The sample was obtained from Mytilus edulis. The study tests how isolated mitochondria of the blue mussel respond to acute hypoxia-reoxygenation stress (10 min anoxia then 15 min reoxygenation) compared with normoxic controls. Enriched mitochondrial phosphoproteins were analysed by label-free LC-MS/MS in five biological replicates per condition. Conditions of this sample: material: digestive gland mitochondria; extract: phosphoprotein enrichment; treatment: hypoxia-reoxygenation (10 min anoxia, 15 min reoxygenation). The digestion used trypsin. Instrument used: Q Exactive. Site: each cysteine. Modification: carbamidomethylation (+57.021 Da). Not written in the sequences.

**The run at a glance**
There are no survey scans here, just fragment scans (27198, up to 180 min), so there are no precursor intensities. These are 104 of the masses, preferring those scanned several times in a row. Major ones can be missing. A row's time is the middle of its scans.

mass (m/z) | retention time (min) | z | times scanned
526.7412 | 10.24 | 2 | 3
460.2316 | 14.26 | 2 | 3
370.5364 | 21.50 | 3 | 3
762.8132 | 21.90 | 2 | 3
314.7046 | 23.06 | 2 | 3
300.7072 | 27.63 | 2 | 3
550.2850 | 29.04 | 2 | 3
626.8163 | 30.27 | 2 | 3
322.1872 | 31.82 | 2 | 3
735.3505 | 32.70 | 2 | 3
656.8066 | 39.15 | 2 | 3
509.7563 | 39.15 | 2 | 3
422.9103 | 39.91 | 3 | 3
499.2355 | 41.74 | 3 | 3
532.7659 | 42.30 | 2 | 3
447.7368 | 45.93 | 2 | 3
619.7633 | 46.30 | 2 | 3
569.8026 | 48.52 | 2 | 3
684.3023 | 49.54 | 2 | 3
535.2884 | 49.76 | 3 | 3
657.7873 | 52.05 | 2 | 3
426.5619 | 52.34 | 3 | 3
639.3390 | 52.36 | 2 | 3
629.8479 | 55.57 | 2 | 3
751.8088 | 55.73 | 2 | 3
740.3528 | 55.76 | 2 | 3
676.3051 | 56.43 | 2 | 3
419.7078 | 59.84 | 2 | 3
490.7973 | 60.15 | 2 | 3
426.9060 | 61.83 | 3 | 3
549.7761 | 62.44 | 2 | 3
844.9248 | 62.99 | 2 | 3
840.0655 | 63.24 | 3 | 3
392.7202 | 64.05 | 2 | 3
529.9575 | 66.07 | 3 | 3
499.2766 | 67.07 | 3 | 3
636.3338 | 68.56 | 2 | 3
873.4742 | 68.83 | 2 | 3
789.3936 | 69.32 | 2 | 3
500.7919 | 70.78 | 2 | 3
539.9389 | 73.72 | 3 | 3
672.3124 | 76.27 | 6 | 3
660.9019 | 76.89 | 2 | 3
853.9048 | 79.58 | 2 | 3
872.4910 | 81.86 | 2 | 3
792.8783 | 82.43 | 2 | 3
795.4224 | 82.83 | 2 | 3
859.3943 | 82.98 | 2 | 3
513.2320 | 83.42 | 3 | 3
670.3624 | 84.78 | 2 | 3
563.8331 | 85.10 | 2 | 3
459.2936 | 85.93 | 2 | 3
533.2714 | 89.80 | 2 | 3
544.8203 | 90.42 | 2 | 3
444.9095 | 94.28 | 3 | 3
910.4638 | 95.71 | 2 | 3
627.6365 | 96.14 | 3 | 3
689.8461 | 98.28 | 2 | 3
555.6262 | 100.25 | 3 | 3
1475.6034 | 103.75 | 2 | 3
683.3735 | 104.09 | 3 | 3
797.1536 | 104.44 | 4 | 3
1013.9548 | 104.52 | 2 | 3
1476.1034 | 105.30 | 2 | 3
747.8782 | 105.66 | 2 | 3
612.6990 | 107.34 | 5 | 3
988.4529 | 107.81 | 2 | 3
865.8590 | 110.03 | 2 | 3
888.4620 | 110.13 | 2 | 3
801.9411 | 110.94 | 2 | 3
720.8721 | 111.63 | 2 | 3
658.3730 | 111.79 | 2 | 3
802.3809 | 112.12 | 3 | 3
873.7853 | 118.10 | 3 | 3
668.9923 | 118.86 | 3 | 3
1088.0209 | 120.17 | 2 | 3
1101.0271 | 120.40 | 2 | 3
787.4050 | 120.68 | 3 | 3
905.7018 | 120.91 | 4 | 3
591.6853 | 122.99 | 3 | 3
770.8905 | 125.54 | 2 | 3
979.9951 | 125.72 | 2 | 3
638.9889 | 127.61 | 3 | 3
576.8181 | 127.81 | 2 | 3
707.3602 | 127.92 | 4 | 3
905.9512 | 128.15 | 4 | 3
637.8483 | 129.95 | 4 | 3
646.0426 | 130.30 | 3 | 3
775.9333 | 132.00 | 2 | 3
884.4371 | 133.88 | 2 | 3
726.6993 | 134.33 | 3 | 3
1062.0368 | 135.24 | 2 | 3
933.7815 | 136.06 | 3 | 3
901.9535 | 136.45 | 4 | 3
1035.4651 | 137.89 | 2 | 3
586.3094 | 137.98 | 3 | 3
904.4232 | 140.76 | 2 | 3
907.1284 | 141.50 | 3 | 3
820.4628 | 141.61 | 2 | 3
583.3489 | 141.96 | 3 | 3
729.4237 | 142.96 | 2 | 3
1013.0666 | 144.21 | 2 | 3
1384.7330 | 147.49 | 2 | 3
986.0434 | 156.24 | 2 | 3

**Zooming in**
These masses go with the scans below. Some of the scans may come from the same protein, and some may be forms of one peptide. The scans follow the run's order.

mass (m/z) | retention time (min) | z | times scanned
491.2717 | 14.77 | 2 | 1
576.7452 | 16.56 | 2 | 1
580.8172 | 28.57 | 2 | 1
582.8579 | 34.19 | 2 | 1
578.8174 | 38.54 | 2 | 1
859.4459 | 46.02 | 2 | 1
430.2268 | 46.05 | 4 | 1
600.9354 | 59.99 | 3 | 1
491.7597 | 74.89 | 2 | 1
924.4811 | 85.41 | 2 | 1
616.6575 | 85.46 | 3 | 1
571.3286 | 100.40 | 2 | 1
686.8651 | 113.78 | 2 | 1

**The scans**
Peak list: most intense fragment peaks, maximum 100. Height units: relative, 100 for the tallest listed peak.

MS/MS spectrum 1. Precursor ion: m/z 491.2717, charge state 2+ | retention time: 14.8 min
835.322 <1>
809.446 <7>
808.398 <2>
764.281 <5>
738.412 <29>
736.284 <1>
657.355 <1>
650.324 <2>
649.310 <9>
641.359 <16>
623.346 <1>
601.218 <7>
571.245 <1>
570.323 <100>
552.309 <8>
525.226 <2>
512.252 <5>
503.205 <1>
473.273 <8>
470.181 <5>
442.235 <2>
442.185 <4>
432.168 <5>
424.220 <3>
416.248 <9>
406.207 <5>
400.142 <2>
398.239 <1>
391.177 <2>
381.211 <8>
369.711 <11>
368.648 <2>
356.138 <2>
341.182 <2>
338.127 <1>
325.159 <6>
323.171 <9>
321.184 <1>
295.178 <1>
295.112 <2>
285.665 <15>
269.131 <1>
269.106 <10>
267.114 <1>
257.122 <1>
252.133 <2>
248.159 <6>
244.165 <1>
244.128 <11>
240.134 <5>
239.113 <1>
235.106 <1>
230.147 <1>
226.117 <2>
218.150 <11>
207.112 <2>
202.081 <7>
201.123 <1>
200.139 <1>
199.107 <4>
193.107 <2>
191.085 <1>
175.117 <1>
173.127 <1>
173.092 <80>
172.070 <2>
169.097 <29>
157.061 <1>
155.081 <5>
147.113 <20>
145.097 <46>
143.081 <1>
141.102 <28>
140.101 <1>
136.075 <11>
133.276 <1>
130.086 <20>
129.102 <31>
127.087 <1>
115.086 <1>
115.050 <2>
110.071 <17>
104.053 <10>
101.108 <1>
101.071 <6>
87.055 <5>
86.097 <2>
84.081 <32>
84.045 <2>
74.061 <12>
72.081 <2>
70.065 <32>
Ions assigned: 147.113 -> y1 | 248.159 -> y2 | 416.248 -> y4 | 473.273 -> y5 | 570.323 -> y6 | 285.665 -> y6++ | 641.359 -> y7 | 321.184 -> y7++ | 738.412 -> y8 | 369.711 -> y8++ | 809.446 -> y9 | 173.092 -> b2 | 244.128 -> b3 | 341.182 -> b4 | 129.102 -> y1-H2O | 130.086 -> y1-NH3 | 230.147 -> y2-H2O | 398.239 -> y4-H2O | 552.309 -> y6-H2O | 623.346 -> y7-H2O | 155.081 -> b2-H2O | 226.117 -> b3-H2O | 323.171 -> b4-H2O | 74.061 -> a1 | 145.097 -> a2 | 115.086 -> AA-CO internal | 141.102 -> AP-CO internal | 143.081 -> AA internal | 169.097 -> AP internal | 240.134 -> AAP internal | 252.133 -> PGP internal | 424.220 -> PGPAT internal | 70.065 -> imm(P) | 84.081 -> imm(K-NH3) | 101.108 -> imm(K)
Candidate: TAAPAPGPATK
Estimated probability: 99%
Protein: Transglutaminase-like domain-containing protein (MEDL_2369, A0A8S3PUC9)
Likely co-fragmented peptide: GGSMHMYAK (2+), giving 115.050 -> b2 | 202.081 -> b3 | 218.150 -> y2 | 381.211 -> y3 | 470.181 -> b5 | 512.252 -> y4 | 601.218 -> b6 | 649.310 -> y5 | 764.281 -> b7 | 835.322 -> b8

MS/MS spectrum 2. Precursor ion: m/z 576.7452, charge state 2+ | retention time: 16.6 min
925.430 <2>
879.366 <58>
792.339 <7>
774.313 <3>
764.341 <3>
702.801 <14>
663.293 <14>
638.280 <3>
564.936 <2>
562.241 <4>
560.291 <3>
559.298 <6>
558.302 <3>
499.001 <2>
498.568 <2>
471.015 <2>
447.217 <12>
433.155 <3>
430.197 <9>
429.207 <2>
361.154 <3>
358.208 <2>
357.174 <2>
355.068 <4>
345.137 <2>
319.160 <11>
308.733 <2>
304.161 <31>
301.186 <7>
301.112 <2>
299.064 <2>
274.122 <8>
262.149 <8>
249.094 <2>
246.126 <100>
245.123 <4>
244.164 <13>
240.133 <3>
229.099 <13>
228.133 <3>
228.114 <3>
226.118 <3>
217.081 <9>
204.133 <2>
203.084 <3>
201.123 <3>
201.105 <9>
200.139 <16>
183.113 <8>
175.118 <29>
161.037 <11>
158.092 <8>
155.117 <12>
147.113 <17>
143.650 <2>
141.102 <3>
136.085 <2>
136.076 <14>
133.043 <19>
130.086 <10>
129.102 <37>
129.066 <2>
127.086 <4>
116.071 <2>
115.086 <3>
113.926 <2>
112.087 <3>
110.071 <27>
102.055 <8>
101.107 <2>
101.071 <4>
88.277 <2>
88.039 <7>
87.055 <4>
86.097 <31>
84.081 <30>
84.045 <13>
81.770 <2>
Ions assigned: 147.113 -> y1 | 319.160 -> y3 | 447.217 -> y4 | 562.241 -> y5 | 663.293 -> y6 | 792.339 -> y7 | 879.366 -> y8 | 274.122 -> b2 | 361.154 -> b3 | 129.102 -> y1-H2O | 130.086 -> y1-NH3 | 429.207 -> y4-H2O | 430.197 -> y4-NH3 | 133.043 -> a1 | 246.126 -> a2 | 183.113 -> IS-H2O internal | 201.123 -> IS internal | 217.081 -> SE internal | 301.112 -> DQG internal | 345.137 -> TDQ internal | 433.155 -> SETD internal | 84.045 -> imm(E-H2O) | 84.081 -> imm(K-NH3) | 86.097 -> imm(L/I) | 88.039 -> imm(D) | 101.071 -> imm(Q) | 101.107 -> imm(K) | 102.055 -> imm(E)
Candidate: CISETDQGDK
Estimated probability: 99%
Protein: Transglutaminase-like domain-containing protein (MEDL_2369, A0A8S3PUC9)

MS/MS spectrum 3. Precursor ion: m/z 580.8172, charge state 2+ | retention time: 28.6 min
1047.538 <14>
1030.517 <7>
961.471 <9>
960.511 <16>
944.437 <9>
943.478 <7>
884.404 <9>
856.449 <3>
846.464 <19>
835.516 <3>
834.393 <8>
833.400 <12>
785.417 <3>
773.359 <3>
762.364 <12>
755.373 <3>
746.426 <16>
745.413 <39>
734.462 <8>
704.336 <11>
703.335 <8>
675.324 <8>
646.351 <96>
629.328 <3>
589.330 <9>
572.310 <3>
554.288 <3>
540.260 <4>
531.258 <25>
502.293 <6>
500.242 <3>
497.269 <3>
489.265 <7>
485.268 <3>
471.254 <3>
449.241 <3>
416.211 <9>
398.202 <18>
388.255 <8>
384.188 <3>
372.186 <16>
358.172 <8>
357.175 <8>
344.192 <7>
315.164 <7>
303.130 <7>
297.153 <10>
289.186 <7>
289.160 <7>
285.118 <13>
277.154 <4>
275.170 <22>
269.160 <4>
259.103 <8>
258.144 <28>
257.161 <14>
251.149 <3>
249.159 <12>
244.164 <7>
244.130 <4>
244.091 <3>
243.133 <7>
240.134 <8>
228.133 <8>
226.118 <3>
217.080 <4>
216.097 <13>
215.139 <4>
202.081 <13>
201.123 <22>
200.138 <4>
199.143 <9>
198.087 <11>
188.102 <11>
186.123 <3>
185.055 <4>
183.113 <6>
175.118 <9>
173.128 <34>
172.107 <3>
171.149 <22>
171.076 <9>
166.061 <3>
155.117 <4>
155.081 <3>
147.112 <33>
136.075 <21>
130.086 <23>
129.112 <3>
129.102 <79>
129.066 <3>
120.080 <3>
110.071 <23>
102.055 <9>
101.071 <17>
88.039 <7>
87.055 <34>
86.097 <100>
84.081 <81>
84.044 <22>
Ions assigned: 147.112 -> y1 | 275.170 -> y2 | 388.255 -> y3 | 502.293 -> y4 | 589.330 -> y5 | 646.351 -> y6 | 745.413 -> y7 | 846.464 -> y8 | 960.511 -> y9 | 1047.538 -> y10 | 201.123 -> b2 | 315.164 -> b3 | 416.211 -> b4 | 572.310 -> b6 | 129.102 -> y1-H2O | 130.086 -> y1-NH3 | 257.161 -> y2-H2O | 258.144 -> y2-NH3 | 485.268 -> y4-NH3 | 629.328 -> y6-NH3 | 943.478 -> y9-NH3 | 1030.517 -> y10-NH3 | 183.113 -> b2-H2O | 297.153 -> b3-H2O | 398.202 -> b4-H2O | 497.269 -> b5-H2O | 554.288 -> b6-H2O | 755.373 -> b8-H2O | 173.128 -> a2 | 188.102 -> NT-CO internal | 198.087 -> NT-H2O internal | 200.138 -> NI-CO internal | 202.081 -> SN internal | 216.097 -> NT internal | 226.118 -> VGS-H2O internal | 228.133 -> NI internal | 244.130 -> VGS internal | 259.103 -> GSN internal | 285.118 -> SNT-H2O internal | 303.130 -> SNT internal | 358.172 -> VGSN internal | 372.186 -> NTVG internal | 84.044 -> imm(Q-NH3) | 84.081 -> imm(K-NH3) | 86.097 -> imm(L/I) | 87.055 -> imm(N) | 101.071 -> imm(Q)
Candidate: LSNTVGSNIQK
Estimated probability: 99%
Protein: Integrase catalytic domain-containing protein (MEDL_2486, A0A8S3PT34)

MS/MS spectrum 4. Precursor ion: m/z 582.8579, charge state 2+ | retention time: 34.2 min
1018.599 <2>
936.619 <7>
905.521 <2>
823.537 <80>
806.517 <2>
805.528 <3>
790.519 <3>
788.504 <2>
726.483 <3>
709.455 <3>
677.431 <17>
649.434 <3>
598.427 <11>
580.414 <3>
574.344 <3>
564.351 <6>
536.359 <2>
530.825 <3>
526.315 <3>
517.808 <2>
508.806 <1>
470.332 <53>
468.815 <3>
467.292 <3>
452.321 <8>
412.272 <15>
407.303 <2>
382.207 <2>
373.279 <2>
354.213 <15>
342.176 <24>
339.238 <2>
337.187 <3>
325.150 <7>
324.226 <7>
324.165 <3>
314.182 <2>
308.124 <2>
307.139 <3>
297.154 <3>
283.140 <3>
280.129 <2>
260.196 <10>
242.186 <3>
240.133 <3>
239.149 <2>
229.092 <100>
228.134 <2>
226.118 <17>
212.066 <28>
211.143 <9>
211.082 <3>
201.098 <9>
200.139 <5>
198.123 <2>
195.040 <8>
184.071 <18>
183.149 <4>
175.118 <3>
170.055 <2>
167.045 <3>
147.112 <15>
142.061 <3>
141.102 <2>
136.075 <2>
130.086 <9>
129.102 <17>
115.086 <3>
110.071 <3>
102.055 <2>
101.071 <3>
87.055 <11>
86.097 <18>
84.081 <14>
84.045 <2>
Ions assigned: 147.112 -> y1 | 260.196 -> y2 | 373.279 -> y3 | 470.332 -> y4 | 598.427 -> y5 | 726.483 -> y6 | 823.537 -> y7 | 412.272 -> y7++ | 936.619 -> y8 | 468.815 -> y8++ | 229.092 -> b2 | 342.176 -> b3 | 905.521 -> b8 | 1018.599 -> b9 | 129.102 -> y1-H2O | 130.086 -> y1-NH3 | 242.186 -> y2-H2O | 452.321 -> y4-H2O | 709.455 -> y6-NH3 | 806.517 -> y7-NH3 | 211.082 -> b2-H2O | 212.066 -> b2-NH3 | 324.165 -> b3-H2O | 325.150 -> b3-NH3 | 87.055 -> a1 | 201.098 -> a2 | 314.182 -> a3 | 574.344 -> precursor-NH3++ | 183.149 -> LP-CO internal | 198.123 -> PQ-CO internal | 200.139 -> NL-CO internal | 211.143 -> LP internal | 226.118 -> PQ internal | 228.134 -> NL internal | 324.226 -> PLL internal | 339.238 -> KPL internal | 354.213 -> PQK internal | 564.351 -> PQKPL internal | 677.431 -> PQKPLL internal | 84.045 -> imm(Q-NH3) | 84.081 -> imm(K-NH3) | 86.097 -> imm(L/I) | 101.071 -> imm(Q)
Candidate: NNLPQKPLLK
Estimated probability: 99%
Protein: Uncharacterized protein (MEDL_68361, A0A8S3VGG7)

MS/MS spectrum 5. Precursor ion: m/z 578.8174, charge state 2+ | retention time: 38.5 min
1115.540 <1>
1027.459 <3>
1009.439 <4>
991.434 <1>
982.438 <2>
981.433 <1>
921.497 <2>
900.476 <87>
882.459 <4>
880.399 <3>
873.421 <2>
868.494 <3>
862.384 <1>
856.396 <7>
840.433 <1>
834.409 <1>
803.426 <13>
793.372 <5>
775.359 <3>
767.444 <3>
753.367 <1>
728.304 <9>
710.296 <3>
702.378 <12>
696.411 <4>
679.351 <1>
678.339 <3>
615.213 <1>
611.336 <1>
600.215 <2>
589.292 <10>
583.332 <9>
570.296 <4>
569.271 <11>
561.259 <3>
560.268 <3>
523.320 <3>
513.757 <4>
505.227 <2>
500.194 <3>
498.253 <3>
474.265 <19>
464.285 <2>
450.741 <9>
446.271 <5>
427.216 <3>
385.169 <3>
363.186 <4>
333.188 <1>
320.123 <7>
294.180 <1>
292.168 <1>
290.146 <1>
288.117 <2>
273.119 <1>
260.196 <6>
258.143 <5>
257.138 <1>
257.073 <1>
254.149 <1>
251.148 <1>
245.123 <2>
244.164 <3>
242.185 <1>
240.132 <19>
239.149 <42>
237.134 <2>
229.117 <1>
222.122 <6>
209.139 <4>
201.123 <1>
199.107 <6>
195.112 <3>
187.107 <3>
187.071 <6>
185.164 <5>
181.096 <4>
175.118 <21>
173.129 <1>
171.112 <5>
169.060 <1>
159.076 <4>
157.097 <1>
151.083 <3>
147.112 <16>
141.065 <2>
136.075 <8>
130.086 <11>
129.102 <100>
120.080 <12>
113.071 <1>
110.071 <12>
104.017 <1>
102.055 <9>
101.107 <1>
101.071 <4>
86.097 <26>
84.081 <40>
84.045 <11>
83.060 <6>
Ions assigned: 175.118 -> y1 | 290.146 -> y2 | 474.265 -> y4 | 589.292 -> y5 | 702.378 -> y6 | 803.426 -> y7 | 900.476 -> y8 | 450.741 -> y8++ | 273.119 -> y2-NH3 | 882.459 -> y8-H2O | 239.149 -> b2-H2O | 240.132 -> b2-NH3 | 101.071 -> a1 | 427.216 -> PTLD internal | 498.253 -> PTLDA internal | 611.336 -> PTLDAI internal | 84.045 -> imm(Q-NH3) | 84.081 -> imm(K-NH3) | 86.097 -> imm(L/I) | 101.107 -> imm(K)
Candidate: QKPTLDAIDR
Estimated probability: 99%
Protein: Transglutaminase-like domain-containing protein (MEDL_2369, A0A8S3PUC9)

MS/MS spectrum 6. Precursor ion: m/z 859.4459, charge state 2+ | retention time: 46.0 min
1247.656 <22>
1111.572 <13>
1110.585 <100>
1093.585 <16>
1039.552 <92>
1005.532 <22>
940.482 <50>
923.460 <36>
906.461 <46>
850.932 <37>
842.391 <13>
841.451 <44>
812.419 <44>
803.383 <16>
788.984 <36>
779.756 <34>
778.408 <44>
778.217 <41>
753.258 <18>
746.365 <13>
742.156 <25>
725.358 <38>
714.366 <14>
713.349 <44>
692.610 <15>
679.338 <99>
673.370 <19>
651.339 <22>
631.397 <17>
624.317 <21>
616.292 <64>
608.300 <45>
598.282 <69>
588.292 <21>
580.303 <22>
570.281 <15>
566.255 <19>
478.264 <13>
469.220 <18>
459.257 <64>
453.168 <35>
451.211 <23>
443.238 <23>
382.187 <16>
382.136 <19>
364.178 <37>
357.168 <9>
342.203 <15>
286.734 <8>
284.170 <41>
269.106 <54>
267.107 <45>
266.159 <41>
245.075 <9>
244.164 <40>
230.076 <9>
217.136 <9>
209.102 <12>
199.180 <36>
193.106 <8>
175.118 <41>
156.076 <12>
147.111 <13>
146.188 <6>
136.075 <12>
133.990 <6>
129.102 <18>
Ions assigned: 147.111 -> y1 | 284.170 -> y2 | 713.349 -> y6 | 812.419 -> y7 | 940.482 -> y8 | 1039.552 -> y9 | 1110.585 -> y10 | 1247.656 -> y11 | 624.317 -> y11++ | 746.365 -> y13++ | 342.203 -> b3 | 608.300 -> b5 | 679.338 -> b6 | 778.408 -> b7 | 906.461 -> b8 | 1005.532 -> b9 | 129.102 -> y1-H2O | 266.159 -> y2-H2O | 923.460 -> y8-NH3 | 199.180 -> a2 | 580.303 -> a5 | 651.339 -> a6 | 850.932 -> precursor-NH3++ | 209.102 -> HA internal | 245.075 -> DE internal | 267.107 -> EH internal | 382.136 -> DEH internal | 453.168 -> DEHA internal
Candidate: LIDEHAVQVAQTEHK
Estimated probability: 99%
Protein: Transglutaminase-like domain-containing protein (MEDL_2369, A0A8S3PUC9)

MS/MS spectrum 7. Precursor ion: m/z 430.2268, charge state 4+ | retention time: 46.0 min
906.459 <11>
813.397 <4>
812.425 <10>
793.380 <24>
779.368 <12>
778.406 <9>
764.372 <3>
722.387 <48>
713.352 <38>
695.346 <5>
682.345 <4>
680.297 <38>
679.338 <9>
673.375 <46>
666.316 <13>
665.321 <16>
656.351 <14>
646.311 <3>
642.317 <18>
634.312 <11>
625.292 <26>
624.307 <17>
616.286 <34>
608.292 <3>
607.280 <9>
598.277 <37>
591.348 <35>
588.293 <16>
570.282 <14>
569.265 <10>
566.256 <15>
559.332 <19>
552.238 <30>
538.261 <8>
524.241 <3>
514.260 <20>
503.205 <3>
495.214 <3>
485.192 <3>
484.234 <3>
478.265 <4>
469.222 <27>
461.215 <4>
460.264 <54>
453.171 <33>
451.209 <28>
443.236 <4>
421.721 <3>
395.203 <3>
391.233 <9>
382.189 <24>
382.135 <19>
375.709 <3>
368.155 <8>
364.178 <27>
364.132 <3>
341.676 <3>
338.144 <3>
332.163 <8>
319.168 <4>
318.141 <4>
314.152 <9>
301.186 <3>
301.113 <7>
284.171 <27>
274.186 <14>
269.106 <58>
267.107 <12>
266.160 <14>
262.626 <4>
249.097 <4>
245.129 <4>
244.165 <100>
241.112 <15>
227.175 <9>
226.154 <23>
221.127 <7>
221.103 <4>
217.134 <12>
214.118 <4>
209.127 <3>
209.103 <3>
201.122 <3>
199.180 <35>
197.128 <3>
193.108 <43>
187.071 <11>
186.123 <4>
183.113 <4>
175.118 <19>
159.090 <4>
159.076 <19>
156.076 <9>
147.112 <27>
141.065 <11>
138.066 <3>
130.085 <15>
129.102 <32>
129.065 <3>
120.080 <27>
Same neutral mass as scan 6, at another charge and at about the same time. Shared peaks include that scan's b6, b7, b8, y1, y2, y6 and y7.
Ions assigned: 147.112 -> y1 | 284.171 -> y2 | 514.260 -> y4 | 642.317 -> y5 | 713.352 -> y6 | 812.425 -> y7 | 227.175 -> b2 | 679.338 -> b6 | 778.406 -> b7 | 906.459 -> b8 | 129.102 -> y1-H2O | 130.085 -> y1-NH3 | 266.160 -> y2-H2O | 395.203 -> y3-H2O | 624.307 -> y5-H2O | 625.292 -> y5-NH3 | 695.346 -> y6-H2O | 199.180 -> a2
Candidate: LIDEHAVQVAQTEHK
Estimated probability: 99%
Protein: Transglutaminase-like domain-containing protein (MEDL_2369, A0A8S3PUC9)

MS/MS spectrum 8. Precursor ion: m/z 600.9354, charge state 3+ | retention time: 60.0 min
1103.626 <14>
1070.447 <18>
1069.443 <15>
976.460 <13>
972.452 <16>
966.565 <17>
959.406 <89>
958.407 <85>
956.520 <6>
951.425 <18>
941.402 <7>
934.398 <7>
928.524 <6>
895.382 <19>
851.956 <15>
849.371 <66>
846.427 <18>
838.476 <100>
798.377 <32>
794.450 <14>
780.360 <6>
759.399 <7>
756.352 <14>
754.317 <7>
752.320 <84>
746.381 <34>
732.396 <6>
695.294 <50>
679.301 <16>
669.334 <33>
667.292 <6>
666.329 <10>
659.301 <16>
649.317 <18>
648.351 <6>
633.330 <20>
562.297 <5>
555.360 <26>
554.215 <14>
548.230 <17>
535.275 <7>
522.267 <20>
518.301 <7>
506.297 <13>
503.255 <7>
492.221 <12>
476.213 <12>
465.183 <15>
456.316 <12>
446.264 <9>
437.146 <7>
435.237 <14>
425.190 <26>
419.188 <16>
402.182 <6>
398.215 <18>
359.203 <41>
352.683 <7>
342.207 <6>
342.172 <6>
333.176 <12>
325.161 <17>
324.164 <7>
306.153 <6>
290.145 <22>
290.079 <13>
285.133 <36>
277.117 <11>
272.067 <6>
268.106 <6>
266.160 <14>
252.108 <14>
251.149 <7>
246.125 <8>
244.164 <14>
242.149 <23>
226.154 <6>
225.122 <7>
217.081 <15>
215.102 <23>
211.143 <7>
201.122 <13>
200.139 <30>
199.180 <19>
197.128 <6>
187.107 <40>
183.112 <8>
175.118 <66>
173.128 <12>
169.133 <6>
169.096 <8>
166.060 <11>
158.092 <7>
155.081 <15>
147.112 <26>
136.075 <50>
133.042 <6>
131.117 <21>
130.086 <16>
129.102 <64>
Ions assigned: 175.118 -> y1 | 290.145 -> y2 | 419.188 -> y3 | 548.230 -> y4 | 695.294 -> y5 | 752.320 -> y6 | 849.371 -> y7 | 425.190 -> y7++ | 285.133 -> b2 | 398.215 -> b3 | 535.275 -> b4 | 649.317 -> b5 | 325.161 -> b5++ | 780.360 -> b6 | 951.425 -> b8 | 476.213 -> b8++ | 158.092 -> y1-NH3 | 934.398 -> b8-NH3
Candidate: FHIHNMGNPGFEEDR isolated at M+1
Estimated probability: 99%
Protein: G protein-coupled receptor kinase (MEDL_46527, A0A8S3TJX5)

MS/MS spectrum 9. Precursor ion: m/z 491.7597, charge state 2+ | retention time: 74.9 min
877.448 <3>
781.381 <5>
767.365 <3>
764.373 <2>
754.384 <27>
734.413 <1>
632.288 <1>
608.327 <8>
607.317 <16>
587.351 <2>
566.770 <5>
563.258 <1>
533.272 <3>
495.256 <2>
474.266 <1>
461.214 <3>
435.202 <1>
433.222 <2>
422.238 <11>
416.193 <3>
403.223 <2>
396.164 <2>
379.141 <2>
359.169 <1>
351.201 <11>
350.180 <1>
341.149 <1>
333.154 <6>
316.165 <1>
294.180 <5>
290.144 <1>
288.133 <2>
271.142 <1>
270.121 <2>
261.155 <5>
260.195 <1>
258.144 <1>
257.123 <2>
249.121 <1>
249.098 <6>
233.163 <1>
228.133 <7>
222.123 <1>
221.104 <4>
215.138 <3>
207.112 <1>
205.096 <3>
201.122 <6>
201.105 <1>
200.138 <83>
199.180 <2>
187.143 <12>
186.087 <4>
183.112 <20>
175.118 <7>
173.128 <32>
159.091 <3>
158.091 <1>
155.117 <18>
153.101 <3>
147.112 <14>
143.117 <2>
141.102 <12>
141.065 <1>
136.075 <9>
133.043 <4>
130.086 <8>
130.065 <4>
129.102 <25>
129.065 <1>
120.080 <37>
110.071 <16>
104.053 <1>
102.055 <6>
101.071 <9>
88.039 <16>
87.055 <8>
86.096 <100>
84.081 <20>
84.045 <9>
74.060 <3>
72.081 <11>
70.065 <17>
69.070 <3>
Ions assigned: 147.112 -> y1 | 294.180 -> y2 | 351.201 -> y3 | 422.238 -> y4 | 607.317 -> y6 | 754.384 -> y7 | 228.133 -> b2 | 129.102 -> y1-H2O | 130.086 -> y1-NH3 | 533.272 -> y5-NH3 | 87.055 -> a1 | 200.138 -> a2 | 129.065 -> AG internal | 158.091 -> GQ-CO internal | 186.087 -> GQ internal | 205.096 -> FG internal | 257.123 -> GQA internal | 333.154 -> FGQ internal | 84.045 -> imm(Q-NH3) | 84.081 -> imm(K-NH3) | 86.096 -> imm(L/I) | 101.071 -> imm(Q) | 120.080 -> imm(F)
Candidate: NIFGQAGFK isolated at M+1
Estimated probability: 80%
Protein: DNAJA3 (MEDL_4675, A0A8S3PYN7), if the peptide is right
Likely co-fragmented peptide: [Gln->pyro-Glu]-QHFILEGR (2+), giving 175.118 -> y1 | 249.098 -> b2 | 396.164 -> b3 | 474.266 -> y4 | 587.351 -> y5 | 734.413 -> y6

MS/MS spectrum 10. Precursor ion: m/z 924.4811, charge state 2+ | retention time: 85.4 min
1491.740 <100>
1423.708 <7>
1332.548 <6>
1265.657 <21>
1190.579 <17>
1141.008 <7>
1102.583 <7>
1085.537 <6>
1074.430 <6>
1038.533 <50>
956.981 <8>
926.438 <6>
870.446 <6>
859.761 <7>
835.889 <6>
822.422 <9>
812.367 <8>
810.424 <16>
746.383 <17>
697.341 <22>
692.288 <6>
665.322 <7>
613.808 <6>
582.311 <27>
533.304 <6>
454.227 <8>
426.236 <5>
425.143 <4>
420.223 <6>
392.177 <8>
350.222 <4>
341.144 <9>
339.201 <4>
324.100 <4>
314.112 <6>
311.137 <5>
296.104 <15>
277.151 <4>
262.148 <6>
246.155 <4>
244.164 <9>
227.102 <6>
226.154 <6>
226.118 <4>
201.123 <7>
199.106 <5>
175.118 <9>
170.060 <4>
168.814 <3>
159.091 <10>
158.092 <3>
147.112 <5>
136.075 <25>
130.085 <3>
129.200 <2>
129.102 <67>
Ions assigned: 175.118 -> y1 | 582.311 -> y5 | 812.367 -> y7 | 1038.533 -> y9 | 1265.657 -> y11 | 1491.740 -> y13 | 746.383 -> y13++ | 697.341 -> b6 | 810.424 -> b7 | 158.092 -> y1-NH3 | 454.227 -> y8-H2O++ | 339.201 -> b3-H2O | 201.123 -> a2 | 199.106 -> PE-CO internal | 226.154 -> KP internal | 227.102 -> PE internal | 341.144 -> PEN internal
Candidate: DLKPENILLDDNGHVR
Estimated probability: 90%
Protein: G protein-coupled receptor kinase (MEDL_46527, A0A8S3TJX5)

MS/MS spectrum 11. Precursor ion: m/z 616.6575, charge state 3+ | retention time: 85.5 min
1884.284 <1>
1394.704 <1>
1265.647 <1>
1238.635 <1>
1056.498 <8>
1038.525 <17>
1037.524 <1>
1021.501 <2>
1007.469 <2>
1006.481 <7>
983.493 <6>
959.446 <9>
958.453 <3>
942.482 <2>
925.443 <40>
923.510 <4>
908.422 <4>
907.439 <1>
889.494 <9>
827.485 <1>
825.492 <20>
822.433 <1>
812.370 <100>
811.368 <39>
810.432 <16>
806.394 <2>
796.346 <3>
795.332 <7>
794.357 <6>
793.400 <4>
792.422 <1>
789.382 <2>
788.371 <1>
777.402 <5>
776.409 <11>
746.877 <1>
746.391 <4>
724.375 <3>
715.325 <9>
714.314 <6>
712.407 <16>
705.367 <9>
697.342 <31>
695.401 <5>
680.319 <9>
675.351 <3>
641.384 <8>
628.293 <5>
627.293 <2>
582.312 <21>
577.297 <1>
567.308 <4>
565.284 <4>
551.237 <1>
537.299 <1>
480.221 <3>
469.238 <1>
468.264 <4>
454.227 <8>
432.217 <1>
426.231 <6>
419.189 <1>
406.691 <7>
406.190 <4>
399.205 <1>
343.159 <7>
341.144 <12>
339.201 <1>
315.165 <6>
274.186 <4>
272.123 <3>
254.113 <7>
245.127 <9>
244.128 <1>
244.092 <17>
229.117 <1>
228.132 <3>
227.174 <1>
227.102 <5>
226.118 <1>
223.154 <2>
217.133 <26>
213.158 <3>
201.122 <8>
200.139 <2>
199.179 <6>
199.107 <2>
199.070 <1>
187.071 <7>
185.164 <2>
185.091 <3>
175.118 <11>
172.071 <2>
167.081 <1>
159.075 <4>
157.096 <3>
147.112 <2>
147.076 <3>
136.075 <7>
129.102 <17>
Same neutral mass as scan 10, in a different charge state and at about the same time. The peaks in common include scan 10's b6, b7, y1, y5, y7, y9, y11 and y13++.
Ions assigned: 175.118 -> y1 | 274.186 -> y2 | 468.264 -> y4 | 582.312 -> y5 | 812.370 -> y7 | 406.691 -> y7++ | 925.443 -> y8 | 1038.525 -> y9 | 1265.647 -> y11 | 1394.704 -> y12 | 746.391 -> y13++ | 229.117 -> b2 | 697.342 -> b6 | 810.432 -> b7 | 923.510 -> b8 | 565.284 -> y5-NH3 | 794.357 -> y7-H2O | 795.332 -> y7-NH3 | 907.439 -> y8-H2O | 908.422 -> y8-NH3 | 454.227 -> y8-H2O++ | 1021.501 -> y9-NH3 | 339.201 -> b3-H2O | 680.319 -> b6-NH3 | 792.422 -> b7-H2O | 793.400 -> b7-NH3 | 567.308 -> b10-H2O++ | 201.122 -> a2 | 172.071 -> NG internal | 199.107 -> PE-CO internal | 199.179 -> IL-CO internal | 200.139 -> NI-CO internal | 227.102 -> PE internal | 227.174 -> IL internal | 228.132 -> NI internal | 244.092 -> EN internal | 341.144 -> PEN internal | 469.238 -> KPEN internal
Candidate: DLKPENILLDDNGHVR
Estimated probability: 99%
Protein: G protein-coupled receptor kinase (MEDL_46527, A0A8S3TJX5)

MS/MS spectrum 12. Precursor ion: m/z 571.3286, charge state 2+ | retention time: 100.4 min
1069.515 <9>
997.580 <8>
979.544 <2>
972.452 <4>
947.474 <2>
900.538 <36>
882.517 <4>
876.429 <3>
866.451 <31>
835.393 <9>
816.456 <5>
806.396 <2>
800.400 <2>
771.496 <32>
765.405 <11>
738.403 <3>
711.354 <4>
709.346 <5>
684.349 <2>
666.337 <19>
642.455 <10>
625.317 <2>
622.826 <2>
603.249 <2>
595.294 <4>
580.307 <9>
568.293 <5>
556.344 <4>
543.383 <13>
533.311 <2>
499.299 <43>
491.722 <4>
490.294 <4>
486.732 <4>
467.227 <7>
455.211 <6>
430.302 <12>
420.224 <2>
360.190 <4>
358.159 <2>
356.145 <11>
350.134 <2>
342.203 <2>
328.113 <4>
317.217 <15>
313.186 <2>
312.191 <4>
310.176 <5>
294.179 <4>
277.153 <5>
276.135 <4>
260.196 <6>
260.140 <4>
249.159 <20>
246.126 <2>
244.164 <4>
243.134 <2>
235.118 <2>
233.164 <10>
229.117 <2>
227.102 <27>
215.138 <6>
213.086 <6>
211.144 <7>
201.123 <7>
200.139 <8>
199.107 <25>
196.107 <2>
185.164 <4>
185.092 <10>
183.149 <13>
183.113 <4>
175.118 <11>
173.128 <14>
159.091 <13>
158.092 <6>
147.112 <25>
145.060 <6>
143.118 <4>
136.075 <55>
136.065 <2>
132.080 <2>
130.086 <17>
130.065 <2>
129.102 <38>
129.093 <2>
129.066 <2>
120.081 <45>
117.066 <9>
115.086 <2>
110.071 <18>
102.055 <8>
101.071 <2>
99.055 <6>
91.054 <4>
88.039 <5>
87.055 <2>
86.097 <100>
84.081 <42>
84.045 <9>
Ions assigned: 147.112 -> y1 | 260.196 -> y2 | 317.217 -> y3 | 430.302 -> y4 | 543.383 -> y5 | 642.455 -> y6 | 771.496 -> y7 | 900.538 -> y8 | 997.580 -> y9 | 499.299 -> y9++ | 145.060 -> b2 | 129.102 -> y1-H2O | 130.086 -> y1-NH3 | 490.294 -> y9-H2O++ | 117.066 -> a2 | 342.203 -> EVL internal | 356.145 -> PEE internal | 358.159 -> EEV internal | 455.211 -> PEEV internal | 568.293 -> PEEVL internal | 84.045 -> imm(E-H2O) | 84.081 -> imm(K-NH3) | 86.097 -> imm(L/I) | 102.055 -> imm(E)
Candidate: GSPEEVLLGLK
Estimated probability: 99%
Protein: Transglutaminase-like domain-containing protein (MEDL_2369, A0A8S3PUC9)

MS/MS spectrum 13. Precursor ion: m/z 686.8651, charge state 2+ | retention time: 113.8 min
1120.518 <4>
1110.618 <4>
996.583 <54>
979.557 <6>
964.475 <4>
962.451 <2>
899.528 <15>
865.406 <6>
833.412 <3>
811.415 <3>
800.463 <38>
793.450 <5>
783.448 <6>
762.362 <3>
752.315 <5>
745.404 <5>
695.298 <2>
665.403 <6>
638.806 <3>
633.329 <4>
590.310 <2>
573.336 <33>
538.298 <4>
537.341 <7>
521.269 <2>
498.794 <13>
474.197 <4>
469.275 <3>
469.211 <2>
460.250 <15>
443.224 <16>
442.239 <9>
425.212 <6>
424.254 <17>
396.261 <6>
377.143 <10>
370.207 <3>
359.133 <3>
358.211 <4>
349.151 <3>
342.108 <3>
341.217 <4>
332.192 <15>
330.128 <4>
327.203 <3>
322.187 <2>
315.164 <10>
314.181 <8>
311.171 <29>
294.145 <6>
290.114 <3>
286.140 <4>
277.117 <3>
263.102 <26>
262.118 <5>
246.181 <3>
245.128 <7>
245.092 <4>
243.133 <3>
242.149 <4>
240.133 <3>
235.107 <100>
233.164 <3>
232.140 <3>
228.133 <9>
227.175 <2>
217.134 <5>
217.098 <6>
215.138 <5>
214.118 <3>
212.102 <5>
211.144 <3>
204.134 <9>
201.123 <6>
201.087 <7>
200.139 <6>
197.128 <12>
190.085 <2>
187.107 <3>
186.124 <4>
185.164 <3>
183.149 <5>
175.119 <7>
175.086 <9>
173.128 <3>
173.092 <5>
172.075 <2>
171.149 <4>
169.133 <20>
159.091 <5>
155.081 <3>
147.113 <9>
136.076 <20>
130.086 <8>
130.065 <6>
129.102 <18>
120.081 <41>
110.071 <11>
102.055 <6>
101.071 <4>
Ions assigned: 147.113 -> y1 | 204.134 -> y2 | 332.192 -> y3 | 460.250 -> y4 | 573.336 -> y5 | 800.463 -> y7 | 899.528 -> y8 | 996.583 -> y9 | 498.794 -> y9++ | 1110.618 -> y10 | 263.102 -> b2 | 377.143 -> b3 | 474.197 -> b4 | 129.102 -> y1-H2O | 130.086 -> y1-NH3 | 186.124 -> y2-H2O | 187.107 -> y2-NH3 | 314.181 -> y3-H2O | 315.164 -> y3-NH3 | 442.239 -> y4-H2O | 443.224 -> y4-NH3 | 979.557 -> y9-NH3 | 245.092 -> b2-H2O | 359.133 -> b3-H2O | 235.107 -> a2 | 349.151 -> a3 | 169.133 -> PV-CO internal | 197.128 -> PV internal | 200.139 -> NI-CO internal | 212.102 -> NP internal | 214.118 -> VN internal | 227.175 -> IL internal | 228.133 -> NI internal | 242.149 -> LQ internal | 262.118 -> FN internal | 311.171 -> NPV internal | 327.203 -> VNI internal | 341.217 -> NIL internal | 370.207 -> LQQ internal | 424.254 -> PVNI internal | 425.212 -> NPVN internal | 469.275 -> NILQ internal | 537.341 -> PVNIL internal | 101.071 -> imm(Q) | 120.081 -> imm(F)
Candidate: DFNPVNILQQGK
Estimated probability: 99%
Protein: Transglutaminase-like domain-containing protein (MEDL_2369, A0A8S3PUC9)

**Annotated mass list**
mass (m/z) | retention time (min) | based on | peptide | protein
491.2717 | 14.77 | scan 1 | TAAPAPGPATK | Transglutaminase-like domain-containing protein (A0A8S3PUC9)
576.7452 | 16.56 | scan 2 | CISETDQGDK | Transglutaminase-like domain-containing protein (A0A8S3PUC9)
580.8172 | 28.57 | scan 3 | LSNTVGSNIQK | Integrase catalytic domain-containing protein (A0A8S3PT34)
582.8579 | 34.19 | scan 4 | NNLPQKPLLK | Uncharacterized protein (A0A8S3VGG7)
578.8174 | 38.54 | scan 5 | QKPTLDAIDR | Transglutaminase-like domain-containing protein (A0A8S3PUC9)
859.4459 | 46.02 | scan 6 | LIDEHAVQVAQTEHK | Transglutaminase-like domain-containing protein (A0A8S3PUC9)
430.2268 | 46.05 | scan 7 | LIDEHAVQVAQTEHK | Transglutaminase-like domain-containing protein (A0A8S3PUC9)
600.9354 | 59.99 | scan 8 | FHIHNMGNPGFEEDR isolated at M+1 | G protein-coupled receptor kinase (A0A8S3TJX5)
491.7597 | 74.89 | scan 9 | NIFGQAGFK isolated at M+1 (uncertain) | DNAJA3 (A0A8S3PYN7), if the peptide is right
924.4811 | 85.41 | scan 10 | DLKPENILLDDNGHVR | G protein-coupled receptor kinase (A0A8S3TJX5)
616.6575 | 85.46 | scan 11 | DLKPENILLDDNGHVR | G protein-coupled receptor kinase (A0A8S3TJX5)
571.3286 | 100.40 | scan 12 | GSPEEVLLGLK | Transglutaminase-like domain-containing protein (A0A8S3PUC9)
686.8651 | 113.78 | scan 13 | DFNPVNILQQGK | Transglutaminase-like domain-containing protein (A0A8S3PUC9)

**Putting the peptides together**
- Scans 1, 2, 5, 6, 7, 12 and 13: 6 peptides of Transglutaminase-like domain-containing protein (MEDL_2369, A0A8S3PUC9). These scans cover residues 6-17, 41-55, 419-428, 622-642 and 706-716 of its 868 residues.
- Scans 8, 10 and 11: 2 peptides of G protein-coupled receptor kinase (MEDL_46527, A0A8S3TJX5). These scans cover residues 272-286 and 310-325 of its 571 residues.